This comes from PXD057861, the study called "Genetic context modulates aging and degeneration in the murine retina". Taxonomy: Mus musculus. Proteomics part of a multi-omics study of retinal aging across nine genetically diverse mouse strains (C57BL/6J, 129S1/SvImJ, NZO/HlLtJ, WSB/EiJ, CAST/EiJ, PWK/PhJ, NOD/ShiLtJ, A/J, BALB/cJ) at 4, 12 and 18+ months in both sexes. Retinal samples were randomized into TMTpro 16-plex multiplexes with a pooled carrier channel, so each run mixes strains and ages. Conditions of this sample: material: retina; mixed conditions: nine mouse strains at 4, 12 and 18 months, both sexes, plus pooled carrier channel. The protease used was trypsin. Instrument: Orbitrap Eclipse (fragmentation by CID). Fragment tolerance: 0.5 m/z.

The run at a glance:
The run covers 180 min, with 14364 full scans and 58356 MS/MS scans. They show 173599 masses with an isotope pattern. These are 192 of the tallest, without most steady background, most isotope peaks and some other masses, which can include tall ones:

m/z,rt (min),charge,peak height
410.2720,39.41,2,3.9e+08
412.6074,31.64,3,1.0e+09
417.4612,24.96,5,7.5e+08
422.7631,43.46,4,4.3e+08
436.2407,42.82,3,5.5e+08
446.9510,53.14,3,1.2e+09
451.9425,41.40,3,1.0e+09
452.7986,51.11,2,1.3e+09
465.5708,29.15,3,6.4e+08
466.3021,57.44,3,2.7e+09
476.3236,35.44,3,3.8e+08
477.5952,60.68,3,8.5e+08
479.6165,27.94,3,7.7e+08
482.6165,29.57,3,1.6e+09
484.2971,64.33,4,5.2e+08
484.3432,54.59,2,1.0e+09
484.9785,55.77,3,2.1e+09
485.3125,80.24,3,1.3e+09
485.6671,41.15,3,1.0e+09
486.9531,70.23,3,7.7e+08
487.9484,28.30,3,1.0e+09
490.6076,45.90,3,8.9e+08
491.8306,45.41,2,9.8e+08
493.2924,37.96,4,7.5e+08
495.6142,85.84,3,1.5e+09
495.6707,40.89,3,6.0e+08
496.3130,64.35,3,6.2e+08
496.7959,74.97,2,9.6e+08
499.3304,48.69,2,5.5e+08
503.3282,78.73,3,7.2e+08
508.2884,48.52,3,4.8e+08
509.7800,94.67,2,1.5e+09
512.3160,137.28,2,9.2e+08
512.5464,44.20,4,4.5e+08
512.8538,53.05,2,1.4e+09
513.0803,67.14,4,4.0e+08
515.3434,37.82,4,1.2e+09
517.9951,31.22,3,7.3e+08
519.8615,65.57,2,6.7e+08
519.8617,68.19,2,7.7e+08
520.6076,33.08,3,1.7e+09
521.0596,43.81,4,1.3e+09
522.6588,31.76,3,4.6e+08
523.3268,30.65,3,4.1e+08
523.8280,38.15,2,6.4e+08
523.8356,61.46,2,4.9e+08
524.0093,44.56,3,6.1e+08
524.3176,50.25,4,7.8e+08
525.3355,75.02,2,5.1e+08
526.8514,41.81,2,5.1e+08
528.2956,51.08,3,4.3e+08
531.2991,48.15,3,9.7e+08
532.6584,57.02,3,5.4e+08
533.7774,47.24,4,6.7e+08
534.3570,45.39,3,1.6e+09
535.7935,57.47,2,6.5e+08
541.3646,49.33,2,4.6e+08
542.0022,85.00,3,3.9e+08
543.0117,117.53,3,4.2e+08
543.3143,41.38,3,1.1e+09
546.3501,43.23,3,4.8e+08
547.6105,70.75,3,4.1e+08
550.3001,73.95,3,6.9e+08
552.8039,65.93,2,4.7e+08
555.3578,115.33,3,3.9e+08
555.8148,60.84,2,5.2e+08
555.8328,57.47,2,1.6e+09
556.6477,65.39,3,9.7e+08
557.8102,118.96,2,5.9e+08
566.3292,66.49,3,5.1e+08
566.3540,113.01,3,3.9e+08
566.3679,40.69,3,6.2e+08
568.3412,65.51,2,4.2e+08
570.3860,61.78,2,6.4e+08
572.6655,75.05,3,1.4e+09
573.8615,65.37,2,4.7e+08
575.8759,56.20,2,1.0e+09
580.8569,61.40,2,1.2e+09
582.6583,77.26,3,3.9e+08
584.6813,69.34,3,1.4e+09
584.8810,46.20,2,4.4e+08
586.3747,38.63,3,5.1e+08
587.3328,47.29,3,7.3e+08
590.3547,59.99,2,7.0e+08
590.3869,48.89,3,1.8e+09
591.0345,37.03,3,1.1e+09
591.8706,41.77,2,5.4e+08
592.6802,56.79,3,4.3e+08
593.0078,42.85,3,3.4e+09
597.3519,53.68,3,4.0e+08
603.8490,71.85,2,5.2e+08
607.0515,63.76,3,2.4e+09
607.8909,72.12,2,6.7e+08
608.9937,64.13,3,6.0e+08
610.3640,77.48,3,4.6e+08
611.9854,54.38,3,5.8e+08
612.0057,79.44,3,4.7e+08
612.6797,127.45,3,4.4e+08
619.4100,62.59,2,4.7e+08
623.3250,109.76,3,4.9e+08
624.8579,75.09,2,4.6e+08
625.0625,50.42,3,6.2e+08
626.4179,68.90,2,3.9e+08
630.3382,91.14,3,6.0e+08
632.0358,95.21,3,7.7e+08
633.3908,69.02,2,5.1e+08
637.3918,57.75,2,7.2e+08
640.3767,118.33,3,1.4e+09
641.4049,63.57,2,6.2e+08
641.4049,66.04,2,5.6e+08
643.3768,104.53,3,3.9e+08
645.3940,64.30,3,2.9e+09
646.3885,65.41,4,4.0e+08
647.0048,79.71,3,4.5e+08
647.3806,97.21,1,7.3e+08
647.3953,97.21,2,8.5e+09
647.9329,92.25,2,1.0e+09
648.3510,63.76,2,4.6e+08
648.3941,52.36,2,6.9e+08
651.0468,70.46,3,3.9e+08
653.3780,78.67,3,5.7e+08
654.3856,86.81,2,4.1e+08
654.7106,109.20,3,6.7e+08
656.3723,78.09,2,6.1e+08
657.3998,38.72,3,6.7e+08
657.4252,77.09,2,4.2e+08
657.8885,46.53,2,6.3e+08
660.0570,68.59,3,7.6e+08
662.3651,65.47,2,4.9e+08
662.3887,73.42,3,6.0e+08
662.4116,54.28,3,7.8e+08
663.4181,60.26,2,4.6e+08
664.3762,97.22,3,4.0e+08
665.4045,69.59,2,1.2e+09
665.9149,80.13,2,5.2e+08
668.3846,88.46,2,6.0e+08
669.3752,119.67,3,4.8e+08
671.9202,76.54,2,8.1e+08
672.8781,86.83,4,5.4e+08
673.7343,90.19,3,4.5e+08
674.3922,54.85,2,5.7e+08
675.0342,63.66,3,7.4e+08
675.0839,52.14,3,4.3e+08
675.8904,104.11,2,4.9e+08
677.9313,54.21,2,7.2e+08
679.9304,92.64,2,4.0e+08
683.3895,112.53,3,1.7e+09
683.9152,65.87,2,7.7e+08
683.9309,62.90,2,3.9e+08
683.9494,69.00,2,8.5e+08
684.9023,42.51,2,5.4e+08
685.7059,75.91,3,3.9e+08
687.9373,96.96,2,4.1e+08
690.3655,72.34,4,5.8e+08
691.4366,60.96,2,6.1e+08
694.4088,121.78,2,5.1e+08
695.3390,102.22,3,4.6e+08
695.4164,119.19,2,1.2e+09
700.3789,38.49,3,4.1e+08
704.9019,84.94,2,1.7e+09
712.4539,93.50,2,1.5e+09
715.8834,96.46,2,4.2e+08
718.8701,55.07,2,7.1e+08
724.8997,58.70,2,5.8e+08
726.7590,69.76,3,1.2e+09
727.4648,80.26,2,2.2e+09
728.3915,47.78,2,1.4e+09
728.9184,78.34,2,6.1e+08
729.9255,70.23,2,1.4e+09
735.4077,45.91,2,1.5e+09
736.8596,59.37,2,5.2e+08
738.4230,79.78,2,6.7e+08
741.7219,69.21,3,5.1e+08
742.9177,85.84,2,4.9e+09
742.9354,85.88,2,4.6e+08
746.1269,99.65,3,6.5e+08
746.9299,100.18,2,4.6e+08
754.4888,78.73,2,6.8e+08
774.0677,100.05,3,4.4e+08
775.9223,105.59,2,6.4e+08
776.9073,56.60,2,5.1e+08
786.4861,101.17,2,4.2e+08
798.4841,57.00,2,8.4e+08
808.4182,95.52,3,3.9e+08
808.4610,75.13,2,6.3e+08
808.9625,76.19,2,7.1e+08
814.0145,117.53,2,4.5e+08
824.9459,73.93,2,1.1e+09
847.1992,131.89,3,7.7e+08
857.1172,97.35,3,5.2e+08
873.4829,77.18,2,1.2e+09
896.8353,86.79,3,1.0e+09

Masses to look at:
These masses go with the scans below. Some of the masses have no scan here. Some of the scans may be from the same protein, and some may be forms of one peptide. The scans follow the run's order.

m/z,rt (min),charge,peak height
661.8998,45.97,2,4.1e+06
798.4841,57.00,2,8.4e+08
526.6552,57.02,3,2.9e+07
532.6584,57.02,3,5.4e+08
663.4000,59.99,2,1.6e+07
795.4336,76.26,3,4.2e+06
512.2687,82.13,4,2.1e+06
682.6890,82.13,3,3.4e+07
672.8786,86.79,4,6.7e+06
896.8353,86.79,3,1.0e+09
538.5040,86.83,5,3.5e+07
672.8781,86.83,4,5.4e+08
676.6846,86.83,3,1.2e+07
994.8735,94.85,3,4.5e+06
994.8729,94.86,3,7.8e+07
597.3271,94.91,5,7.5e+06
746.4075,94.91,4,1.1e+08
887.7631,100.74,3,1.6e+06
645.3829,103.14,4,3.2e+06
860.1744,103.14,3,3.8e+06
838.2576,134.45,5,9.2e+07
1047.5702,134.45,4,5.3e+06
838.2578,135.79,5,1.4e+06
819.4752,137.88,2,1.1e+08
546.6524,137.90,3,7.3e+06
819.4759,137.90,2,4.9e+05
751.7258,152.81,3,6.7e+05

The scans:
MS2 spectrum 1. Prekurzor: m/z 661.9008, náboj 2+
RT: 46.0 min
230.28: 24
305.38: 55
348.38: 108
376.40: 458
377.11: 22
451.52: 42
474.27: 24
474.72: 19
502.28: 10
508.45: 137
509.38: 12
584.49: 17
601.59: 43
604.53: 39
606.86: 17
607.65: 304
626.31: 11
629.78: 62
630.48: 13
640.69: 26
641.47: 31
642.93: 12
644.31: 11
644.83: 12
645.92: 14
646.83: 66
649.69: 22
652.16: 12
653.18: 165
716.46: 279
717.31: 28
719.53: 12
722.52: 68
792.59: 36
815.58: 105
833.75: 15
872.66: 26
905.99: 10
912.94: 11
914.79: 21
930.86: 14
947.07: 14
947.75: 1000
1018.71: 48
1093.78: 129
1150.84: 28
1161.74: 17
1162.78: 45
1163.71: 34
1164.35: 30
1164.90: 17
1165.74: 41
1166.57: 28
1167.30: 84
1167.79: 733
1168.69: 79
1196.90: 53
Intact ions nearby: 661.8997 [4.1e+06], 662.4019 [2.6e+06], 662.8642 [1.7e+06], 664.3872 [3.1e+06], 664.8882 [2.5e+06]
Peaks accounted for: 451.52 [y1] | 508.45 [y2] | 607.65 [y3] | 722.52 [y4] | 947.75 [y6] | 376.40 [b1] | 601.59 [b3] | 716.46 [b4] | 815.58 [b5] | 872.66 [b6] | 348.38 [a1] | 653.18 [precursor-H2O 2+] | 509.38 [y2 M+1] | 717.31 [b4 M+1]
Putative peptide: [TMTpro]-APQDVGK[TMTpro]
Conf.: very high
Not ruled out: nothing close
Protein: S-arrestin (Sag, P20443)

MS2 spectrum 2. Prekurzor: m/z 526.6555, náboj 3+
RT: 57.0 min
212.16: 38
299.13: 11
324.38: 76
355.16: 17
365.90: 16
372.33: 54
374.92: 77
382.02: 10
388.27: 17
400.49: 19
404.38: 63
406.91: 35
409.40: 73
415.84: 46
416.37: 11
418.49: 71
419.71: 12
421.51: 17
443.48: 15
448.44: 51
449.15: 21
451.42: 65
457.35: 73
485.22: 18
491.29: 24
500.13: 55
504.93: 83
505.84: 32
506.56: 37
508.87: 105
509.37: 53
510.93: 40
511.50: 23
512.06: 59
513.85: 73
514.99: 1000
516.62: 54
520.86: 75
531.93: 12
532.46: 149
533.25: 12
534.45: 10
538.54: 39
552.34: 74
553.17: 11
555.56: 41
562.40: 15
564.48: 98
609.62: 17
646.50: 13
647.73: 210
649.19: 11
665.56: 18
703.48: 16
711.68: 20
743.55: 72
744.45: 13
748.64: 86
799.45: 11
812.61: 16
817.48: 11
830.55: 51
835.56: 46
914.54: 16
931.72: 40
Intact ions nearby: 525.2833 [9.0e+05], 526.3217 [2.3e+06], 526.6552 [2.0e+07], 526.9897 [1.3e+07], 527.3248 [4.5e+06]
Peaks accounted for: 451.42 [y1] | 748.64 [y4] | 374.92 [y4 2+] | 835.56 [y5] | 418.49 [y5 2+] | 404.38 [b1] | 532.46 [b2] | 743.55 [b4] | 372.33 [b4 2+] | 830.55 [b5] | 415.84 [b5 2+] | 457.35 [b6 2+] | 513.85 [b7 2+] | 564.48 [b8 2+] | 514.99 [y7-H2O 2+] | 504.93 [b7-H2O 2+] | 744.45 [b4 M+1]
Putative peptide: [TMTpro]-VQPNST[Dehydrated]LTK[TMTpro]
Conf.: moderate
Not ruled out: [TMTpro]-VQPNSTLT[Dehydrated]K[TMTpro] [very low]
The peaks do not settle the modification site.
Protein: S-arrestin (Sag, P20443)

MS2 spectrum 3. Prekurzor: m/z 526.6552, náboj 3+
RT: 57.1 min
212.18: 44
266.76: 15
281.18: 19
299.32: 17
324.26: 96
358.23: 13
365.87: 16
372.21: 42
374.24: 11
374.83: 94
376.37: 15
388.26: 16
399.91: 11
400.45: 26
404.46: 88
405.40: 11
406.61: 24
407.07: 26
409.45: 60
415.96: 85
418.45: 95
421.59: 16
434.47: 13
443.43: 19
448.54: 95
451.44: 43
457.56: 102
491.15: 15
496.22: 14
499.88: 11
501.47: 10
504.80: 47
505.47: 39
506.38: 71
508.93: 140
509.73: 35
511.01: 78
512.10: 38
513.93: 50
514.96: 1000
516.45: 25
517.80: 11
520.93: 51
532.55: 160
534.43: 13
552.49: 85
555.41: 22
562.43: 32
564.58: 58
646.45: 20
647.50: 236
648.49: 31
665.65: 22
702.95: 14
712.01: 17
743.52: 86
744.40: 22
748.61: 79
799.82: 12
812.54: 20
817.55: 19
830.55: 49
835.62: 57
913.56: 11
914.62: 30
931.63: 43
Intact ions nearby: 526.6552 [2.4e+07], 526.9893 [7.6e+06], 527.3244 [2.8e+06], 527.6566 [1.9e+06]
Peaks accounted for: 451.44 [y1] | 647.50 [y3] | 324.26 [y3 2+] | 748.61 [y4] | 374.83 [y4 2+] | 835.62 [y5] | 418.45 [y5 2+] | 404.46 [b1] | 532.55 [b2] | 743.52 [b4] | 830.55 [b5] | 415.96 [b5 2+] | 931.63 [b6] | 564.58 [b8 2+] | 516.45 [y2-H2O] | 514.96 [y7-H2O 2+] | 914.62 [b6-NH3] | 457.56 [b6-H2O 2+] | 513.93 [b7-H2O 2+] | 555.41 [b8-H2O 2+] | 405.40 [b1 M+1] | 648.49 [y3 M+1] | 744.40 [b4 M+1]
Putative peptide: [TMTpro]-VQPNSTLT[Dehydrated]K[TMTpro]
Conf.: low
Not ruled out: [TMTpro]-VQPNST[Dehydrated]LTK[TMTpro] [very low]
The peaks do not settle the modification site.
Protein: S-arrestin (Sag, P20443)

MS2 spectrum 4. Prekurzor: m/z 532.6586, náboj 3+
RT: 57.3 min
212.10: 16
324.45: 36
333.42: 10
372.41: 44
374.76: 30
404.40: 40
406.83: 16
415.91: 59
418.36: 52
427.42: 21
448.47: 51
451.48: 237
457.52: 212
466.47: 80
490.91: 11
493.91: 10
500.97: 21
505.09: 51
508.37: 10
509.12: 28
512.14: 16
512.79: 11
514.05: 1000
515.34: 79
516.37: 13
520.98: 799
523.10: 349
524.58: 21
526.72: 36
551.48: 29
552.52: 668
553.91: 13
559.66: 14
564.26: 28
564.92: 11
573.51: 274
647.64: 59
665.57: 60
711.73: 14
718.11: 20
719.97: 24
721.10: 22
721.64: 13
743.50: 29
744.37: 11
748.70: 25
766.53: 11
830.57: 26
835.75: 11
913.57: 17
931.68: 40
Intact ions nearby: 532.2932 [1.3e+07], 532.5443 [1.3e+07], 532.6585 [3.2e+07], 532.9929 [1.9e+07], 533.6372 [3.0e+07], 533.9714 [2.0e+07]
Peaks accounted for: 451.48 [y1] | 552.52 [y2] | 665.57 [y3] | 427.42 [y5 2+] | 404.40 [b1] | 743.50 [b4] | 372.41 [b4 2+] | 830.57 [b5] | 415.91 [b5 2+] | 931.68 [b6] | 466.47 [b6 2+] | 523.10 [b7 2+] | 573.51 [b8 2+] | 647.64 [y3-H2O] | 418.36 [y5-H2O 2+] | 515.34 [b2-NH3] | 457.52 [b6-H2O 2+] | 514.05 [b7-H2O 2+] | 516.37 [b2-NH3 M+1] | 744.37 [b4 M+1]
Putative peptide: [TMTpro]-VQPNSTLTK[TMTpro]
Conf.: very high
Not ruled out: nothing close
Protein: S-arrestin (Sag, P20443)

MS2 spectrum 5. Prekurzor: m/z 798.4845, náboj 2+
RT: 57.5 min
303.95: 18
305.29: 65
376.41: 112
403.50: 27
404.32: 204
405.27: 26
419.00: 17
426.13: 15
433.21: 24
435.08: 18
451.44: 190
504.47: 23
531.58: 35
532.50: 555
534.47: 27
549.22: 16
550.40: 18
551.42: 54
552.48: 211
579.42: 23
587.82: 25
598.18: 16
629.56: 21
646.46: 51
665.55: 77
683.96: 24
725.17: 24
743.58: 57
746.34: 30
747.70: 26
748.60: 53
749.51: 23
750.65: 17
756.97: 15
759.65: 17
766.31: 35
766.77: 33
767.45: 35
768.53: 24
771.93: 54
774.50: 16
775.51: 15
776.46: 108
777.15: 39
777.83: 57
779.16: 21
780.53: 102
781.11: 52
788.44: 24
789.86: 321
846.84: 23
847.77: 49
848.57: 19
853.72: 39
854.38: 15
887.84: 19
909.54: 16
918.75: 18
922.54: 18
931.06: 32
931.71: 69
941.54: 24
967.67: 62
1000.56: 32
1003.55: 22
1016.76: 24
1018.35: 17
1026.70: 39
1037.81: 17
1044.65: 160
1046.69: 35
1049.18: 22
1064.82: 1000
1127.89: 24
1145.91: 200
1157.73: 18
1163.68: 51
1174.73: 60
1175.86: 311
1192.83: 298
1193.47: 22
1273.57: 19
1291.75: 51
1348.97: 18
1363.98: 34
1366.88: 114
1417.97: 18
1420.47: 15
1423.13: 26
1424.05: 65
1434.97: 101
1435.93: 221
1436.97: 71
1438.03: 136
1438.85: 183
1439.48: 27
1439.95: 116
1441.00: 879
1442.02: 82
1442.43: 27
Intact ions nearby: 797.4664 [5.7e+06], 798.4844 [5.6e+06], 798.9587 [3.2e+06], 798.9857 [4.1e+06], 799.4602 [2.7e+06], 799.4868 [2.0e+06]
The same neutral mass as scan 4, in a different charge state and at about the same time. The peaks in common include scan 4's b1, b4, b6, y1, y2 and y3.
Peaks accounted for: 451.44 [y1] | 552.48 [y2] | 665.55 [y3] | 766.77 [y4] | 853.72 [y5] | 967.67 [y6] | 1064.82 [y7] | 1192.83 [y8] | 404.32 [b1] | 532.50 [b2] | 629.56 [b3] | 743.58 [b4] | 931.71 [b6] | 1044.65 [b7] | 1145.91 [b8] | 534.47 [y2-H2O] | 748.60 [y4-H2O] | 1046.69 [y7-H2O] | 1174.73 [y8-H2O] | 1175.86 [y8-NH3] | 1026.70 [b7-H2O] | 1127.89 [b8-H2O] | 376.41 [a1] | 504.47 [a2] | 1016.76 [a7] | 789.86 [precursor-H2O 2+] | 405.27 [b1 M+1]
Putative peptide: [TMTpro]-VQPNSTLTK[TMTpro]
Conf.: very high
Not ruled out: nothing close
Protein: S-arrestin (Sag, P20443)

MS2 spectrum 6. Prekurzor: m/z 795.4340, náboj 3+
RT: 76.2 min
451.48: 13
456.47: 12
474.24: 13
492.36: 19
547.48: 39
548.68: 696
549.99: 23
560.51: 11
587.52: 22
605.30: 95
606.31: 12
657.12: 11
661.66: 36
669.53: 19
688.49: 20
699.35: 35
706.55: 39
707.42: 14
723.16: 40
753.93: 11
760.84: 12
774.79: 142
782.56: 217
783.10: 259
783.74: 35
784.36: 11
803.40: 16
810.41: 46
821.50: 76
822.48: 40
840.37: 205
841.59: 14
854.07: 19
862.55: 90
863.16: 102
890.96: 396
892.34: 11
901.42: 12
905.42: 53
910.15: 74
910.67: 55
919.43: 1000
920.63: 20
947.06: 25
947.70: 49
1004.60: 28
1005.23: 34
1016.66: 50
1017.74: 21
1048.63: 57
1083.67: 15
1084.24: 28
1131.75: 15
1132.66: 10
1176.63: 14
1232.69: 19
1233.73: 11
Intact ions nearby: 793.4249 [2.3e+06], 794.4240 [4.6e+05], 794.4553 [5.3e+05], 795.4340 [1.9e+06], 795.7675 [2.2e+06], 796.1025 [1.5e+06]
Peaks accounted for: 548.68 [y2] | 661.66 [y3] | 547.48 [y4 2+] | 605.30 [y5 2+] | 782.56 [y8 2+] | 840.37 [y9 2+] | 890.96 [y10 2+] | 706.55 [b7] | 821.50 [b8] | 1176.63 [b11] | 862.55 [b13 2+] | 919.43 [b14 2+] | 587.52 [b6-H2O] | 688.49 [b7-H2O] | 910.15 [b14-H2O 2+] | 707.42 [b7 M+1] | 822.48 [b8 M+1]
Putative peptide: AFASDITDPEEDK[TMTpro]IPK[TMTpro]
Conf.: very high
Not ruled out: nothing close
Protein: S-arrestin (Sag, P20443)

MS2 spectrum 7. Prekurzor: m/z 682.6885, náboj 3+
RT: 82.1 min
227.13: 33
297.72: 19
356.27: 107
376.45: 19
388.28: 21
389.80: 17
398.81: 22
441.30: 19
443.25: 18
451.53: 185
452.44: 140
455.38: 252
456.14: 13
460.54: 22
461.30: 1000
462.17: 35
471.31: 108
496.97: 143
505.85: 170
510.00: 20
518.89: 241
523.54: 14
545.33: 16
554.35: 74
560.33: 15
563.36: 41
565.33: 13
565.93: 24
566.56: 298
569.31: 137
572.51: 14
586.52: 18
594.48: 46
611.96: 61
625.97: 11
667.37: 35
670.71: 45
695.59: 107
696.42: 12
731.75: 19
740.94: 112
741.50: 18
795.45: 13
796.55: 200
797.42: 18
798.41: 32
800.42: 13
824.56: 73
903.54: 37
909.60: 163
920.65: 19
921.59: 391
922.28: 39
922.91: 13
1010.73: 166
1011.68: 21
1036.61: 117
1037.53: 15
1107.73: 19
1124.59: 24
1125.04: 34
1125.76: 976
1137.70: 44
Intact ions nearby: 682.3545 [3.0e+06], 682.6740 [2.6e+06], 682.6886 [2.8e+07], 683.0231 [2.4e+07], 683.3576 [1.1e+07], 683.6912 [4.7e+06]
Peaks accounted for: 451.53 [y1] | 566.56 [y2] | 695.59 [y3] | 824.56 [y4] | 921.59 [y5] | 461.30 [y5 2+] | 1036.61 [y6] | 518.89 [y6 2+] | 1137.70 [y7] | 569.31 [y7 2+] | 594.48 [b3] | 796.55 [b5] | 398.81 [b5 2+] | 909.60 [b6] | 455.38 [b6 2+] | 1010.73 [b7] | 505.85 [b7 2+] | 1125.76 [b8] | 563.36 [b8 2+] | 611.96 [b9 2+] | 740.94 [b11 2+] | 798.41 [b12 2+] | 903.54 [y5-H2O] | 496.97 [b7-H2O 2+] | 554.35 [b8-H2O 2+] | 667.37 [b10-H2O 2+] | 696.42 [y3 M+1] | 797.42 [b5 M+1] | 1011.68 [b7 M+1] | 1037.53 [y6 M+1]
Putative peptide: [TMTpro]-AFASDITDPEEDK[TMTpro]
Conf.: very high
Not ruled out: nothing close
Protein: S-arrestin (Sag, P20443)

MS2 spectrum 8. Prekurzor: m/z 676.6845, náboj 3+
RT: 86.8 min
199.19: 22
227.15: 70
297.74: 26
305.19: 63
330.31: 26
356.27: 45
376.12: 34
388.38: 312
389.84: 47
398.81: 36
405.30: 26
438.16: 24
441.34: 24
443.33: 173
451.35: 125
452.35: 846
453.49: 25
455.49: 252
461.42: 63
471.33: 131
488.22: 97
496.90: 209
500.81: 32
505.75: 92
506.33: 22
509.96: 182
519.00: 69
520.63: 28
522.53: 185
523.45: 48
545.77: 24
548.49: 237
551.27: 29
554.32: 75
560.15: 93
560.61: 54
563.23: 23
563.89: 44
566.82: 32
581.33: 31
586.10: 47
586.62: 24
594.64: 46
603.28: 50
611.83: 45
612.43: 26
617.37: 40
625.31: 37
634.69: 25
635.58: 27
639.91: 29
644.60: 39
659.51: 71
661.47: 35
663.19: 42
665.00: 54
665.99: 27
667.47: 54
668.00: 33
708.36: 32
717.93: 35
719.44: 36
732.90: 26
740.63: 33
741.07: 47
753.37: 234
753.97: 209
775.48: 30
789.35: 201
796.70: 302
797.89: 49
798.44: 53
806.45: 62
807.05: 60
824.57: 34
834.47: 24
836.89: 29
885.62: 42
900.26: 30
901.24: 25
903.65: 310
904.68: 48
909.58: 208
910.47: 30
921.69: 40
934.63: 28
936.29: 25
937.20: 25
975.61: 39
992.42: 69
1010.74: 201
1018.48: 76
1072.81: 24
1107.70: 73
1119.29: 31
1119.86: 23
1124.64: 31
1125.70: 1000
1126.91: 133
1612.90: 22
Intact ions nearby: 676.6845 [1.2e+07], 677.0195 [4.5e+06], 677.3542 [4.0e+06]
Peaks accounted for: -
Putative peptide: unassigned

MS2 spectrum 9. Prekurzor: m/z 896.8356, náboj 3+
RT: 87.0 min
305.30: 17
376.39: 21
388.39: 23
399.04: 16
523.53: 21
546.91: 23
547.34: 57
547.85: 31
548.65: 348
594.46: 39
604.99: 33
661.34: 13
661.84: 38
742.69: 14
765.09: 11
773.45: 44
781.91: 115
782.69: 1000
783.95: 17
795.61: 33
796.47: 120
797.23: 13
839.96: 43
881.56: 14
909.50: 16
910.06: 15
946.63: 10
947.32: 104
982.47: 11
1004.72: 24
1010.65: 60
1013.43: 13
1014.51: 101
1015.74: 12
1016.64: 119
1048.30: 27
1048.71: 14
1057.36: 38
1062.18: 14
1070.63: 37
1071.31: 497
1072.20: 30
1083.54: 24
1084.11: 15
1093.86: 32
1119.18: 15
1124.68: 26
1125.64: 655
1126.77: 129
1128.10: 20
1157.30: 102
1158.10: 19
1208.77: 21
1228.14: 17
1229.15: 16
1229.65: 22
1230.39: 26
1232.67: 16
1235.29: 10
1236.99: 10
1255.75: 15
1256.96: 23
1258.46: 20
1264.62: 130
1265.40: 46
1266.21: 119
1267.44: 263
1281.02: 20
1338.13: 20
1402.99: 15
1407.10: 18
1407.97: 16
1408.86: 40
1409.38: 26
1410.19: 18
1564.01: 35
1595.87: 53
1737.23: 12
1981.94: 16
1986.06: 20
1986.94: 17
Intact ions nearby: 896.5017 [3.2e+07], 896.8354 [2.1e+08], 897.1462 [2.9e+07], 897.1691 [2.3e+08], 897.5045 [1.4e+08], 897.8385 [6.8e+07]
Compared with scan 6, this peptide measures about 304.20 Da heavier. Shared peaks include that scan's y2, y5 2+, y8 2+ and y9 2+. Moved by the same mass, divided by the ion's charge: scan 6's b7 to 1010.65, b8 to 1125.64, b13 2+ to 1014.51, b14 2+ to 1071.31.
Peaks accounted for: 548.65 [y2] | 1093.86 [y4] | 1208.77 [y5] | 604.99 [y5 2+] | 1564.01 [y8] | 782.69 [y8 2+] | 839.96 [y9 2+] | 947.32 [y11 2+] | 1004.72 [y12 2+] | 1048.30 [y13 2+] | 1083.54 [y14 2+] | 1157.30 [y15 2+] | 376.39 [b1] | 523.53 [b2] | 594.46 [b3] | 796.47 [b5] | 1010.65 [b7] | 1125.64 [b8] | 1595.87 [b12] | 1014.51 [b13 2+] | 1071.31 [b14 2+] | 1126.77 [b8 M+1]
Putative peptide: [TMTpro]-AFASDITDPEEDK[TMTpro]IPK[TMTpro]
Conf.: very high
Not ruled out: nothing close
Protein: S-arrestin (Sag, P20443)

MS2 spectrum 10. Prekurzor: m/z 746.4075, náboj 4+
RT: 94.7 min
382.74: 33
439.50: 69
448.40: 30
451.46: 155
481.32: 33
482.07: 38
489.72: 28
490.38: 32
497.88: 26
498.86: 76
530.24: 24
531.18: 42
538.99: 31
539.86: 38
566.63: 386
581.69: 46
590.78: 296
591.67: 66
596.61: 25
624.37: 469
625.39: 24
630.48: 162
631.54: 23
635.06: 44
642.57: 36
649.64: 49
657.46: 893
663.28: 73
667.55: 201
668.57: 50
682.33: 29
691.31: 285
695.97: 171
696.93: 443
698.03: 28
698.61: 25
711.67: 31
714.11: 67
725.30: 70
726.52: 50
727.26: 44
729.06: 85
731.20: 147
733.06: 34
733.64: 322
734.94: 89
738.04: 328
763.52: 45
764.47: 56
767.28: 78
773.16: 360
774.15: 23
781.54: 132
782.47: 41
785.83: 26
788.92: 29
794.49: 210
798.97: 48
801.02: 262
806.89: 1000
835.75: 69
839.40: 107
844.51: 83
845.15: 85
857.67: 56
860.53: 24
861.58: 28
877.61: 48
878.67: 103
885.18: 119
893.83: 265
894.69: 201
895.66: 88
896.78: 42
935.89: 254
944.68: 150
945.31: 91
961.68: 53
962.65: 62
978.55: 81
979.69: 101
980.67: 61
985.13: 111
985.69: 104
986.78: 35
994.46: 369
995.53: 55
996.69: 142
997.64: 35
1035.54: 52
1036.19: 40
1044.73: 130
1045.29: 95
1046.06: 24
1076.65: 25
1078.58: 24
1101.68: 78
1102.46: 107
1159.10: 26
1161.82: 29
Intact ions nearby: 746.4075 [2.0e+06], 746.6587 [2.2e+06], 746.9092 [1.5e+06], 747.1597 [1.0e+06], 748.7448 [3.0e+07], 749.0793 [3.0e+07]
Peaks accounted for: 451.46 [y1] | 566.63 [y2] | 667.55 [y3] | 781.54 [y4] | 895.66 [y5] | 996.69 [y6] | 857.67 [b4] | 695.97 [b9 2+] | 944.68 [b14 2+] | 994.46 [b15 2+] | 1044.73 [b16 2+] | 1101.68 [b17 2+] | 763.52 [y4-H2O] | 877.61 [y5-H2O] | 978.55 [y6-H2O] | 885.18 [b13-H2O 2+] | 985.13 [b15-H2O 2+] | 668.57 [y3 M+1] | 782.47 [y4 M+1] | 896.78 [y5 M+1] | 997.64 [y6 M+1]
Putative peptide: [TMTpro]-EIYFHGEPIPVTVTVTNNTDK[TMTpro]
Conf.: very high
Not ruled out: nothing close
Protein: S-arrestin (Sag, P20443)

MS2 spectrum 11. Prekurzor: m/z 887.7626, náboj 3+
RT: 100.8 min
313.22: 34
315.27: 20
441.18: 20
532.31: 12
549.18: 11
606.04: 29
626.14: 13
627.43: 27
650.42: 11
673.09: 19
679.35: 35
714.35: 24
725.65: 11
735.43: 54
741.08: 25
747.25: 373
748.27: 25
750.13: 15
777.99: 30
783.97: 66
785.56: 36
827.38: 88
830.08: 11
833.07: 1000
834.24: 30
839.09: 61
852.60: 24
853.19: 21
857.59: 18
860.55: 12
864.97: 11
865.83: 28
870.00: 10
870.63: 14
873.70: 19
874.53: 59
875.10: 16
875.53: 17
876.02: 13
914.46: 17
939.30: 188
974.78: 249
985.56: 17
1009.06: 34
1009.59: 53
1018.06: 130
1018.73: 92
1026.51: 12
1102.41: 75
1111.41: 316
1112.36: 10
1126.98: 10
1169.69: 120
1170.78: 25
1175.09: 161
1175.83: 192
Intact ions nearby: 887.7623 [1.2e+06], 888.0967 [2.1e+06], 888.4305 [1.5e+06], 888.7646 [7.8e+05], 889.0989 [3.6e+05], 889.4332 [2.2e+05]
Peaks accounted for: 313.22 [y2] | 627.43 [y4] | 714.35 [y5] | 785.56 [y6] | 1169.69 [y10] | 606.04 [b8 2+] | 747.25 [b11 2+] | 839.09 [b13 2+] | 874.53 [b14 2+] | 939.30 [b15 2+] | 974.78 [b16 2+] | 1018.06 [b17 2+] | 1111.41 [b18 2+] | 1175.09 [b19 2+] | 1170.78 [y10 M+1]
Putative peptide: [TMTpro]-VQHAPPEM[Oxidation]GPQPSAEASWQFF
Conf.: low
Not ruled out: [TMTpro]-VQHAP[Oxidation]PEMGPQPSAEASWQFF [very low]; [TMTpro]-VQHAPPEMGP[Oxidation]QPSAEASWQFF [very low]; [TMTpro]-VQHAPP[Oxidation]EMGPQPSAEASWQFF [very low]
The peaks do not settle the modification site.
Protein: S-arrestin (Sag, P20443)

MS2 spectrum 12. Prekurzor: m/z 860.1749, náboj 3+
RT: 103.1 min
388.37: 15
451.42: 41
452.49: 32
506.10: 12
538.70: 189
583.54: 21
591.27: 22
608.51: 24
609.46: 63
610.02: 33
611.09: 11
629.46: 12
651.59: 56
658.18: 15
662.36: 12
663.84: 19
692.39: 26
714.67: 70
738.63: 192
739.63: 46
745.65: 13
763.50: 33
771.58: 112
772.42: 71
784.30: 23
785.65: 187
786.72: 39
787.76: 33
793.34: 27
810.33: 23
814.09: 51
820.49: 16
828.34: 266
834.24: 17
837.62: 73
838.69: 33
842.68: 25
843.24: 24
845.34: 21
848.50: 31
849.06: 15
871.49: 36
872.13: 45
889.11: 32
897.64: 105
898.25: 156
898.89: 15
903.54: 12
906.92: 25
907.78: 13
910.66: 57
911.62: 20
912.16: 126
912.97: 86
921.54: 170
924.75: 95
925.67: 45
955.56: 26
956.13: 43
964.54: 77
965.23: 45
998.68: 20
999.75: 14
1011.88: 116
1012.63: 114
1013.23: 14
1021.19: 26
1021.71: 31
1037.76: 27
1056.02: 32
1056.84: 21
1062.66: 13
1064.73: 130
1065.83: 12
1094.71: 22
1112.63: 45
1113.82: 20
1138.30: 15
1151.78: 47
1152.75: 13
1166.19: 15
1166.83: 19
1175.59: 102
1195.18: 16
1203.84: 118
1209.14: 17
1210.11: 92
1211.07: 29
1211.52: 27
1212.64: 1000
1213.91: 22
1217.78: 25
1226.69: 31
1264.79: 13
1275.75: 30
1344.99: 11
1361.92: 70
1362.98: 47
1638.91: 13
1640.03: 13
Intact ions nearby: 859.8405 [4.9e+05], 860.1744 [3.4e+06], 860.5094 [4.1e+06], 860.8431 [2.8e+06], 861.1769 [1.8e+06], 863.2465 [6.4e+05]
Peaks accounted for: 451.42 [y1] | 538.70 [y2] | 651.59 [y3] | 738.63 [y4] | 837.62 [y5] | 924.75 [y6] | 1037.76 [y7] | 1151.78 [y8] | 1361.92 [y10] | 897.64 [y11 2+] | 998.68 [y13 2+] | 583.54 [b2] | 785.65 [b4] | 1217.78 [b5] | 609.46 [b5 2+] | 714.67 [b7 2+] | 771.58 [b8 2+] | 828.34 [b9 2+] | 1021.19 [b13 2+] | 912.16 [b11-H2O 2+] | 739.63 [y4 M+1] | 786.72 [b4 M+1] | 838.69 [y5 M+1] | 925.67 [y6 M+1] | 1152.75 [y8 M+1] | 1362.98 [y10 M+1]
Putative peptide: [TMTpro]-FMSDK[TMTpro]PLNLSVSLSK[TMTpro]
Conf.: very high
Not ruled out: nothing close
Protein: S-arrestin (Sag, P20443)

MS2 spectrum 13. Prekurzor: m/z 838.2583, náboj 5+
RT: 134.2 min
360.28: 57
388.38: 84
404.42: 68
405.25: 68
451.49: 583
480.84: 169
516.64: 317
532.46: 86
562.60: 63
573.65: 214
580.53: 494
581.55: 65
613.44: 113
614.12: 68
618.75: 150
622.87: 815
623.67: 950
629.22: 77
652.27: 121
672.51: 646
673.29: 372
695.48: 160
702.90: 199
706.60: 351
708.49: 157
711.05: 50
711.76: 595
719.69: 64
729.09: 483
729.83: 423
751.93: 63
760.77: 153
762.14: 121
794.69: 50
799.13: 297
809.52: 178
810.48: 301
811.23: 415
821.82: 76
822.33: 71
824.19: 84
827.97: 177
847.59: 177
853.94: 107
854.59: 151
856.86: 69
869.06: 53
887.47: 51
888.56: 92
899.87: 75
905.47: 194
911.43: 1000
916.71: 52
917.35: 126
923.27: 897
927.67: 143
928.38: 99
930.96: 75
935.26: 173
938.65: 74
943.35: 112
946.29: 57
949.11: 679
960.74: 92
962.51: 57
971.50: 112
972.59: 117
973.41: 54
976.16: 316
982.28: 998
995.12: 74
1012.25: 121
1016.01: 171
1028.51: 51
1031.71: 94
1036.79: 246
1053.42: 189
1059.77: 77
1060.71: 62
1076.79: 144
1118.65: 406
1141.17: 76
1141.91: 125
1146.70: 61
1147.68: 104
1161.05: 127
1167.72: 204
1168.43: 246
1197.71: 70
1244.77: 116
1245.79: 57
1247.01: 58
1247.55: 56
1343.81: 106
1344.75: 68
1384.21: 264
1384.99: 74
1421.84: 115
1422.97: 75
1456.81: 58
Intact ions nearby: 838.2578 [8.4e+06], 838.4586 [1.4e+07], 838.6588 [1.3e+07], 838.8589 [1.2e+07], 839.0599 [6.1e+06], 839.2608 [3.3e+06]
Peaks accounted for: 451.49 [y1] | 580.53 [y2] | 708.49 [y3] | 809.52 [y4] | 405.25 [y4 2+] | 938.65 [y5] | 613.44 [y8 2+] | 1421.84 [y10] | 927.67 [y11 2+] | 760.77 [y14 3+] | 1197.71 [y15 2+] | 799.13 [y15 3+] | 827.97 [y16 3+] | 911.43 [y18 3+] | 949.11 [y19 3+] | 982.28 [y20 3+] | 1076.79 [y23 3+] | 404.42 [b1] | 847.59 [b5] | 960.74 [b6] | 1031.71 [b7] | 1244.77 [b9] | 1343.81 [b10] | 1456.81 [b11] | 729.09 [b11 2+] | 1036.79 [b16 2+] | 1167.72 [b18 2+] | 1384.21 [b19 2+] | 888.56 [b14-H2O 2+] | 581.55 [y2 M+1] | 1245.79 [b9 M+1] | 1344.75 [b10 M+1]
Putative peptide: [TMTpro]-VSVEQIANVVLYSSDYYVK[TMTpro]PVASEETQEK[TMTpro]
Conf.: very high
Not ruled out: nothing close
Protein: S-arrestin (Sag, P20443)

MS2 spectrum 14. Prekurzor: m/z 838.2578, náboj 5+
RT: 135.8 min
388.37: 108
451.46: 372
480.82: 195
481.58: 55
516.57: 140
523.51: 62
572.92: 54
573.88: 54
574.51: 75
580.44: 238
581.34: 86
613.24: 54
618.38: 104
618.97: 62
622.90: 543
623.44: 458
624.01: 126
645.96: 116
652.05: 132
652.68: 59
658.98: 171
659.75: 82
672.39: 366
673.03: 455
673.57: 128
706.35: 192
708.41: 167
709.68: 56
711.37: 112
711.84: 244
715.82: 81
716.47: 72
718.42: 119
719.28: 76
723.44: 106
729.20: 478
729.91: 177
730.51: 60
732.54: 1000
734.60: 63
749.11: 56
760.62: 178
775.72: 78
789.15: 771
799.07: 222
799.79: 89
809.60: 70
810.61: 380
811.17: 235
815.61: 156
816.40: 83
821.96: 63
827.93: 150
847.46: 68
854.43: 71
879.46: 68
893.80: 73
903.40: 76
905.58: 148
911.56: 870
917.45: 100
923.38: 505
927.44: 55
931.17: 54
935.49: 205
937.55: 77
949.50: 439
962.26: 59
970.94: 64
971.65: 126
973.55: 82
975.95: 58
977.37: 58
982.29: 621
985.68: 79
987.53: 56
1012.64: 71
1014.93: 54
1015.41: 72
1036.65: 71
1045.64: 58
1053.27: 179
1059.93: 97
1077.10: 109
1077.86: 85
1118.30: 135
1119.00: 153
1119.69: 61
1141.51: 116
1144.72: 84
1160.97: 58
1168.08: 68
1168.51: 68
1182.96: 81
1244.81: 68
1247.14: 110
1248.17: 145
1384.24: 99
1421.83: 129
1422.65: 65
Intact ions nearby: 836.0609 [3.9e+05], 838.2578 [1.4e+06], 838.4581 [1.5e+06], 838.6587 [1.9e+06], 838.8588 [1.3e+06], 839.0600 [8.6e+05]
Same precursor as scan 13, but 2 min later. Shared peaks include that scan's y2, y3, y4, y10, y14 3+, y15 3+, y18 3+ and y20 3+.
Peaks accounted for: 451.46 [y1] | 580.44 [y2] | 708.41 [y3] | 809.60 [y4] | 1421.83 [y10] | 760.62 [y14 3+] | 799.07 [y15 3+] | 911.56 [y18 3+] | 982.29 [y20 3+] | 1053.27 [y22 3+] | 847.46 [b5] | 1244.81 [b9] | 622.90 [b9 2+] | 729.20 [b11 2+] | 810.61 [b12 2+] | 1036.65 [b16 2+] | 1118.30 [b17 2+] | 1384.24 [b19 2+] | 581.34 [y2 M+1] | 1422.65 [y10 M+1]
Putative peptide: [TMTpro]-VSVEQIANVVLYSSDYYVK[TMTpro]PVASEETQEK[TMTpro]
Conf.: very high
Not ruled out: nothing close
Protein: S-arrestin (Sag, P20443)

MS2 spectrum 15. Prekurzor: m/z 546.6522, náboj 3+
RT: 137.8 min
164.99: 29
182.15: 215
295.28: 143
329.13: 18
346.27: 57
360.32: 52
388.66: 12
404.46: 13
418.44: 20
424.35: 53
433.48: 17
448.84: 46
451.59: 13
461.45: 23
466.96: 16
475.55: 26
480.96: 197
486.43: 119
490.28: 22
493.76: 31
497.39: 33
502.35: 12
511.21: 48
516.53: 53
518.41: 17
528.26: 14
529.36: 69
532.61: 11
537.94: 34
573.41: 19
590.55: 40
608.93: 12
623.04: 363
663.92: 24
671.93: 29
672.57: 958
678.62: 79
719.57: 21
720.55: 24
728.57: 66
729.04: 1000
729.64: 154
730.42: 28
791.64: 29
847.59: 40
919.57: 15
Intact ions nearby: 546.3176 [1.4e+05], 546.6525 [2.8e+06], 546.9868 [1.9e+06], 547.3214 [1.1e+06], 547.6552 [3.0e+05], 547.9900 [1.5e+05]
Against scan 14, this peptide measures about 2549.32 Da lighter. The peaks in common include scan 14's b5, b9 2+ and b11 2+.
Peaks accounted for: 182.15 [y1] | 295.28 [y2] | 678.62 [y6] | 791.64 [y7] | 404.46 [b1] | 590.55 [b3] | 719.57 [b4] | 847.59 [b5] | 480.96 [b6 2+] | 516.53 [b7 2+] | 623.04 [b9 2+] | 672.57 [b10 2+] | 729.04 [b11 2+]
Putative peptide: [TMTpro]-VSVEQIANVVLY
Conf.: high
Not ruled out: nothing close
Protein: S-arrestin (Sag, P20443)

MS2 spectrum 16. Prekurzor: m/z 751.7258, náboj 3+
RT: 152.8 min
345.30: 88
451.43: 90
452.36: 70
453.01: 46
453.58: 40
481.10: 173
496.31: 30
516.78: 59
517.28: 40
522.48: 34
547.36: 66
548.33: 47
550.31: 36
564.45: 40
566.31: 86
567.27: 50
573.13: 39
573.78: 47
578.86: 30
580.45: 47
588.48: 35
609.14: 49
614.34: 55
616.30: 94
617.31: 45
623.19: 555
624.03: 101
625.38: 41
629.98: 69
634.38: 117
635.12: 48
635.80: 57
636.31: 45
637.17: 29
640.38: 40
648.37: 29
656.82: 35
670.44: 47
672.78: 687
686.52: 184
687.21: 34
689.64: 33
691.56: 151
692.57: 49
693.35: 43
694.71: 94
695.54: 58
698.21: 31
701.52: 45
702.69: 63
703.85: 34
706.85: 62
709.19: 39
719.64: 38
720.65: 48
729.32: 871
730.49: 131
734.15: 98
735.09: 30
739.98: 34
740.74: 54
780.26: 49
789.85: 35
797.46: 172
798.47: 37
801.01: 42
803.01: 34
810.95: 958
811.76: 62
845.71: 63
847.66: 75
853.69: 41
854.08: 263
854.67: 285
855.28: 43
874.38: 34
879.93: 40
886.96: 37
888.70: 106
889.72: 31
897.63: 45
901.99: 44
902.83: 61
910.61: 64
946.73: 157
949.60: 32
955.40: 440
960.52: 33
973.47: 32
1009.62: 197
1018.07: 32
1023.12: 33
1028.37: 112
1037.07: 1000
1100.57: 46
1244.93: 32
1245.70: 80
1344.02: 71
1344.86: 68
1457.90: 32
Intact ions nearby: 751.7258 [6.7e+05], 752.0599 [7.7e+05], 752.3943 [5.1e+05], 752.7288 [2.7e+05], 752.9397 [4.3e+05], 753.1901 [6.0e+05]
Against scan 15, the neutral mass is about 615.22 Da heavier. The peaks in common include scan 15's b4, b5, b6 2+, b9 2+, b10 2+ and b11 2+. Moved by the same mass: that scan's y1 to 797.46 (y6 here), y2 to 910.61 (y7 here).
Peaks accounted for: 345.30 [y2] | 547.36 [y4] | 634.38 [y5] | 797.46 [y6] | 910.61 [y7] | 1009.62 [y8] | 719.64 [b4] | 847.66 [b5] | 481.10 [b6 2+] | 1244.93 [b9] | 623.19 [b9 2+] | 1344.02 [b10] | 672.78 [b10 2+] | 729.32 [b11 2+] | 810.95 [b12 2+] | 854.08 [b13 2+] | 955.40 [b15 2+] | 616.30 [y5-H2O] | 701.52 [b4-H2O] | 888.70 [b14-H2O 2+] | 691.56 [a4] | 617.31 [y5-H2O M+1] | 798.47 [y6 M+1] | 1344.86 [b10 M+1]
Putative peptide: [TMTpro]-VSVEQIANVVLYSSDYY
Conf.: high
Not ruled out: nothing close
Protein: S-arrestin (Sag, P20443)

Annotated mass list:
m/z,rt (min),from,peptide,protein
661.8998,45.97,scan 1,[TMTpro]-APQDVGK[TMTpro],Sag
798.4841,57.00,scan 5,[TMTpro]-VQPNSTLTK[TMTpro],Sag
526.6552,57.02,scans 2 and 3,[TMTpro]-VQPNST[Dehydrated]LTK[TMTpro] (site uncertain),Sag
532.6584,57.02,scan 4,[TMTpro]-VQPNSTLTK[TMTpro],Sag
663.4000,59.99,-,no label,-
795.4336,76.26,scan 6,AFASDITDPEEDK[TMTpro]IPK[TMTpro],Sag
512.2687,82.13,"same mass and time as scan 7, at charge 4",[TMTpro]-AFASDITDPEEDK[TMTpro],Sag
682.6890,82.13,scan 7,[TMTpro]-AFASDITDPEEDK[TMTpro],Sag
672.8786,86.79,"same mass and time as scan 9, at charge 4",[TMTpro]-AFASDITDPEEDK[TMTpro]IPK[TMTpro],Sag
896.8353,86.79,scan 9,[TMTpro]-AFASDITDPEEDK[TMTpro]IPK[TMTpro],Sag
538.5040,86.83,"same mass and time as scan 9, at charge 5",[TMTpro]-AFASDITDPEEDK[TMTpro]IPK[TMTpro],Sag
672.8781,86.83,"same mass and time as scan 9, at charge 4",[TMTpro]-AFASDITDPEEDK[TMTpro]IPK[TMTpro],Sag
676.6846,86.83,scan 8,no label,-
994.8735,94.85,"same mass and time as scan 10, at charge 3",[TMTpro]-EIYFHGEPIPVTVTVTNNTDK[TMTpro],Sag
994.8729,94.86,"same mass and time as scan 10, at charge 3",[TMTpro]-EIYFHGEPIPVTVTVTNNTDK[TMTpro],Sag
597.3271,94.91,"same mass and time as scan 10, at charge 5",[TMTpro]-EIYFHGEPIPVTVTVTNNTDK[TMTpro],Sag
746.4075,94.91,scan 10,[TMTpro]-EIYFHGEPIPVTVTVTNNTDK[TMTpro],Sag
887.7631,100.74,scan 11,[TMTpro]-VQHAPPEM[Oxidation]GPQPSAEASWQFF (site uncertain),Sag
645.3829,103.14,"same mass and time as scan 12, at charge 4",[TMTpro]-FMSDK[TMTpro]PLNLSVSLSK[TMTpro],Sag
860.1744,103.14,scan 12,[TMTpro]-FMSDK[TMTpro]PLNLSVSLSK[TMTpro],Sag
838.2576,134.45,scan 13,[TMTpro]-VSVEQIANVVLYSSDYYVK[TMTpro]PVASEETQEK[TMTpro],Sag
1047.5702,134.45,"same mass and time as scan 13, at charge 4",[TMTpro]-VSVEQIANVVLYSSDYYVK[TMTpro]PVASEETQEK[TMTpro],Sag
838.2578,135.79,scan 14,[TMTpro]-VSVEQIANVVLYSSDYYVK[TMTpro]PVASEETQEK[TMTpro],Sag
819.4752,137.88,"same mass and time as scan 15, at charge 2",[TMTpro]-VSVEQIANVVLY,Sag
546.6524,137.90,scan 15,[TMTpro]-VSVEQIANVVLY,Sag
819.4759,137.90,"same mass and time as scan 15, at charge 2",[TMTpro]-VSVEQIANVVLY,Sag
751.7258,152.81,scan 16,[TMTpro]-VSVEQIANVVLYSSDYY,Sag

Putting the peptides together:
- Scans 1, 2, 3, 4, 5, 6, 7, 9, 10, 11, 12, 13, 14, 15 and 16: 10 peptides of S-arrestin (Sag, P20443). These scans cover residues 136-142, 152-167, 178-233 and 240-277 of its 403 residues.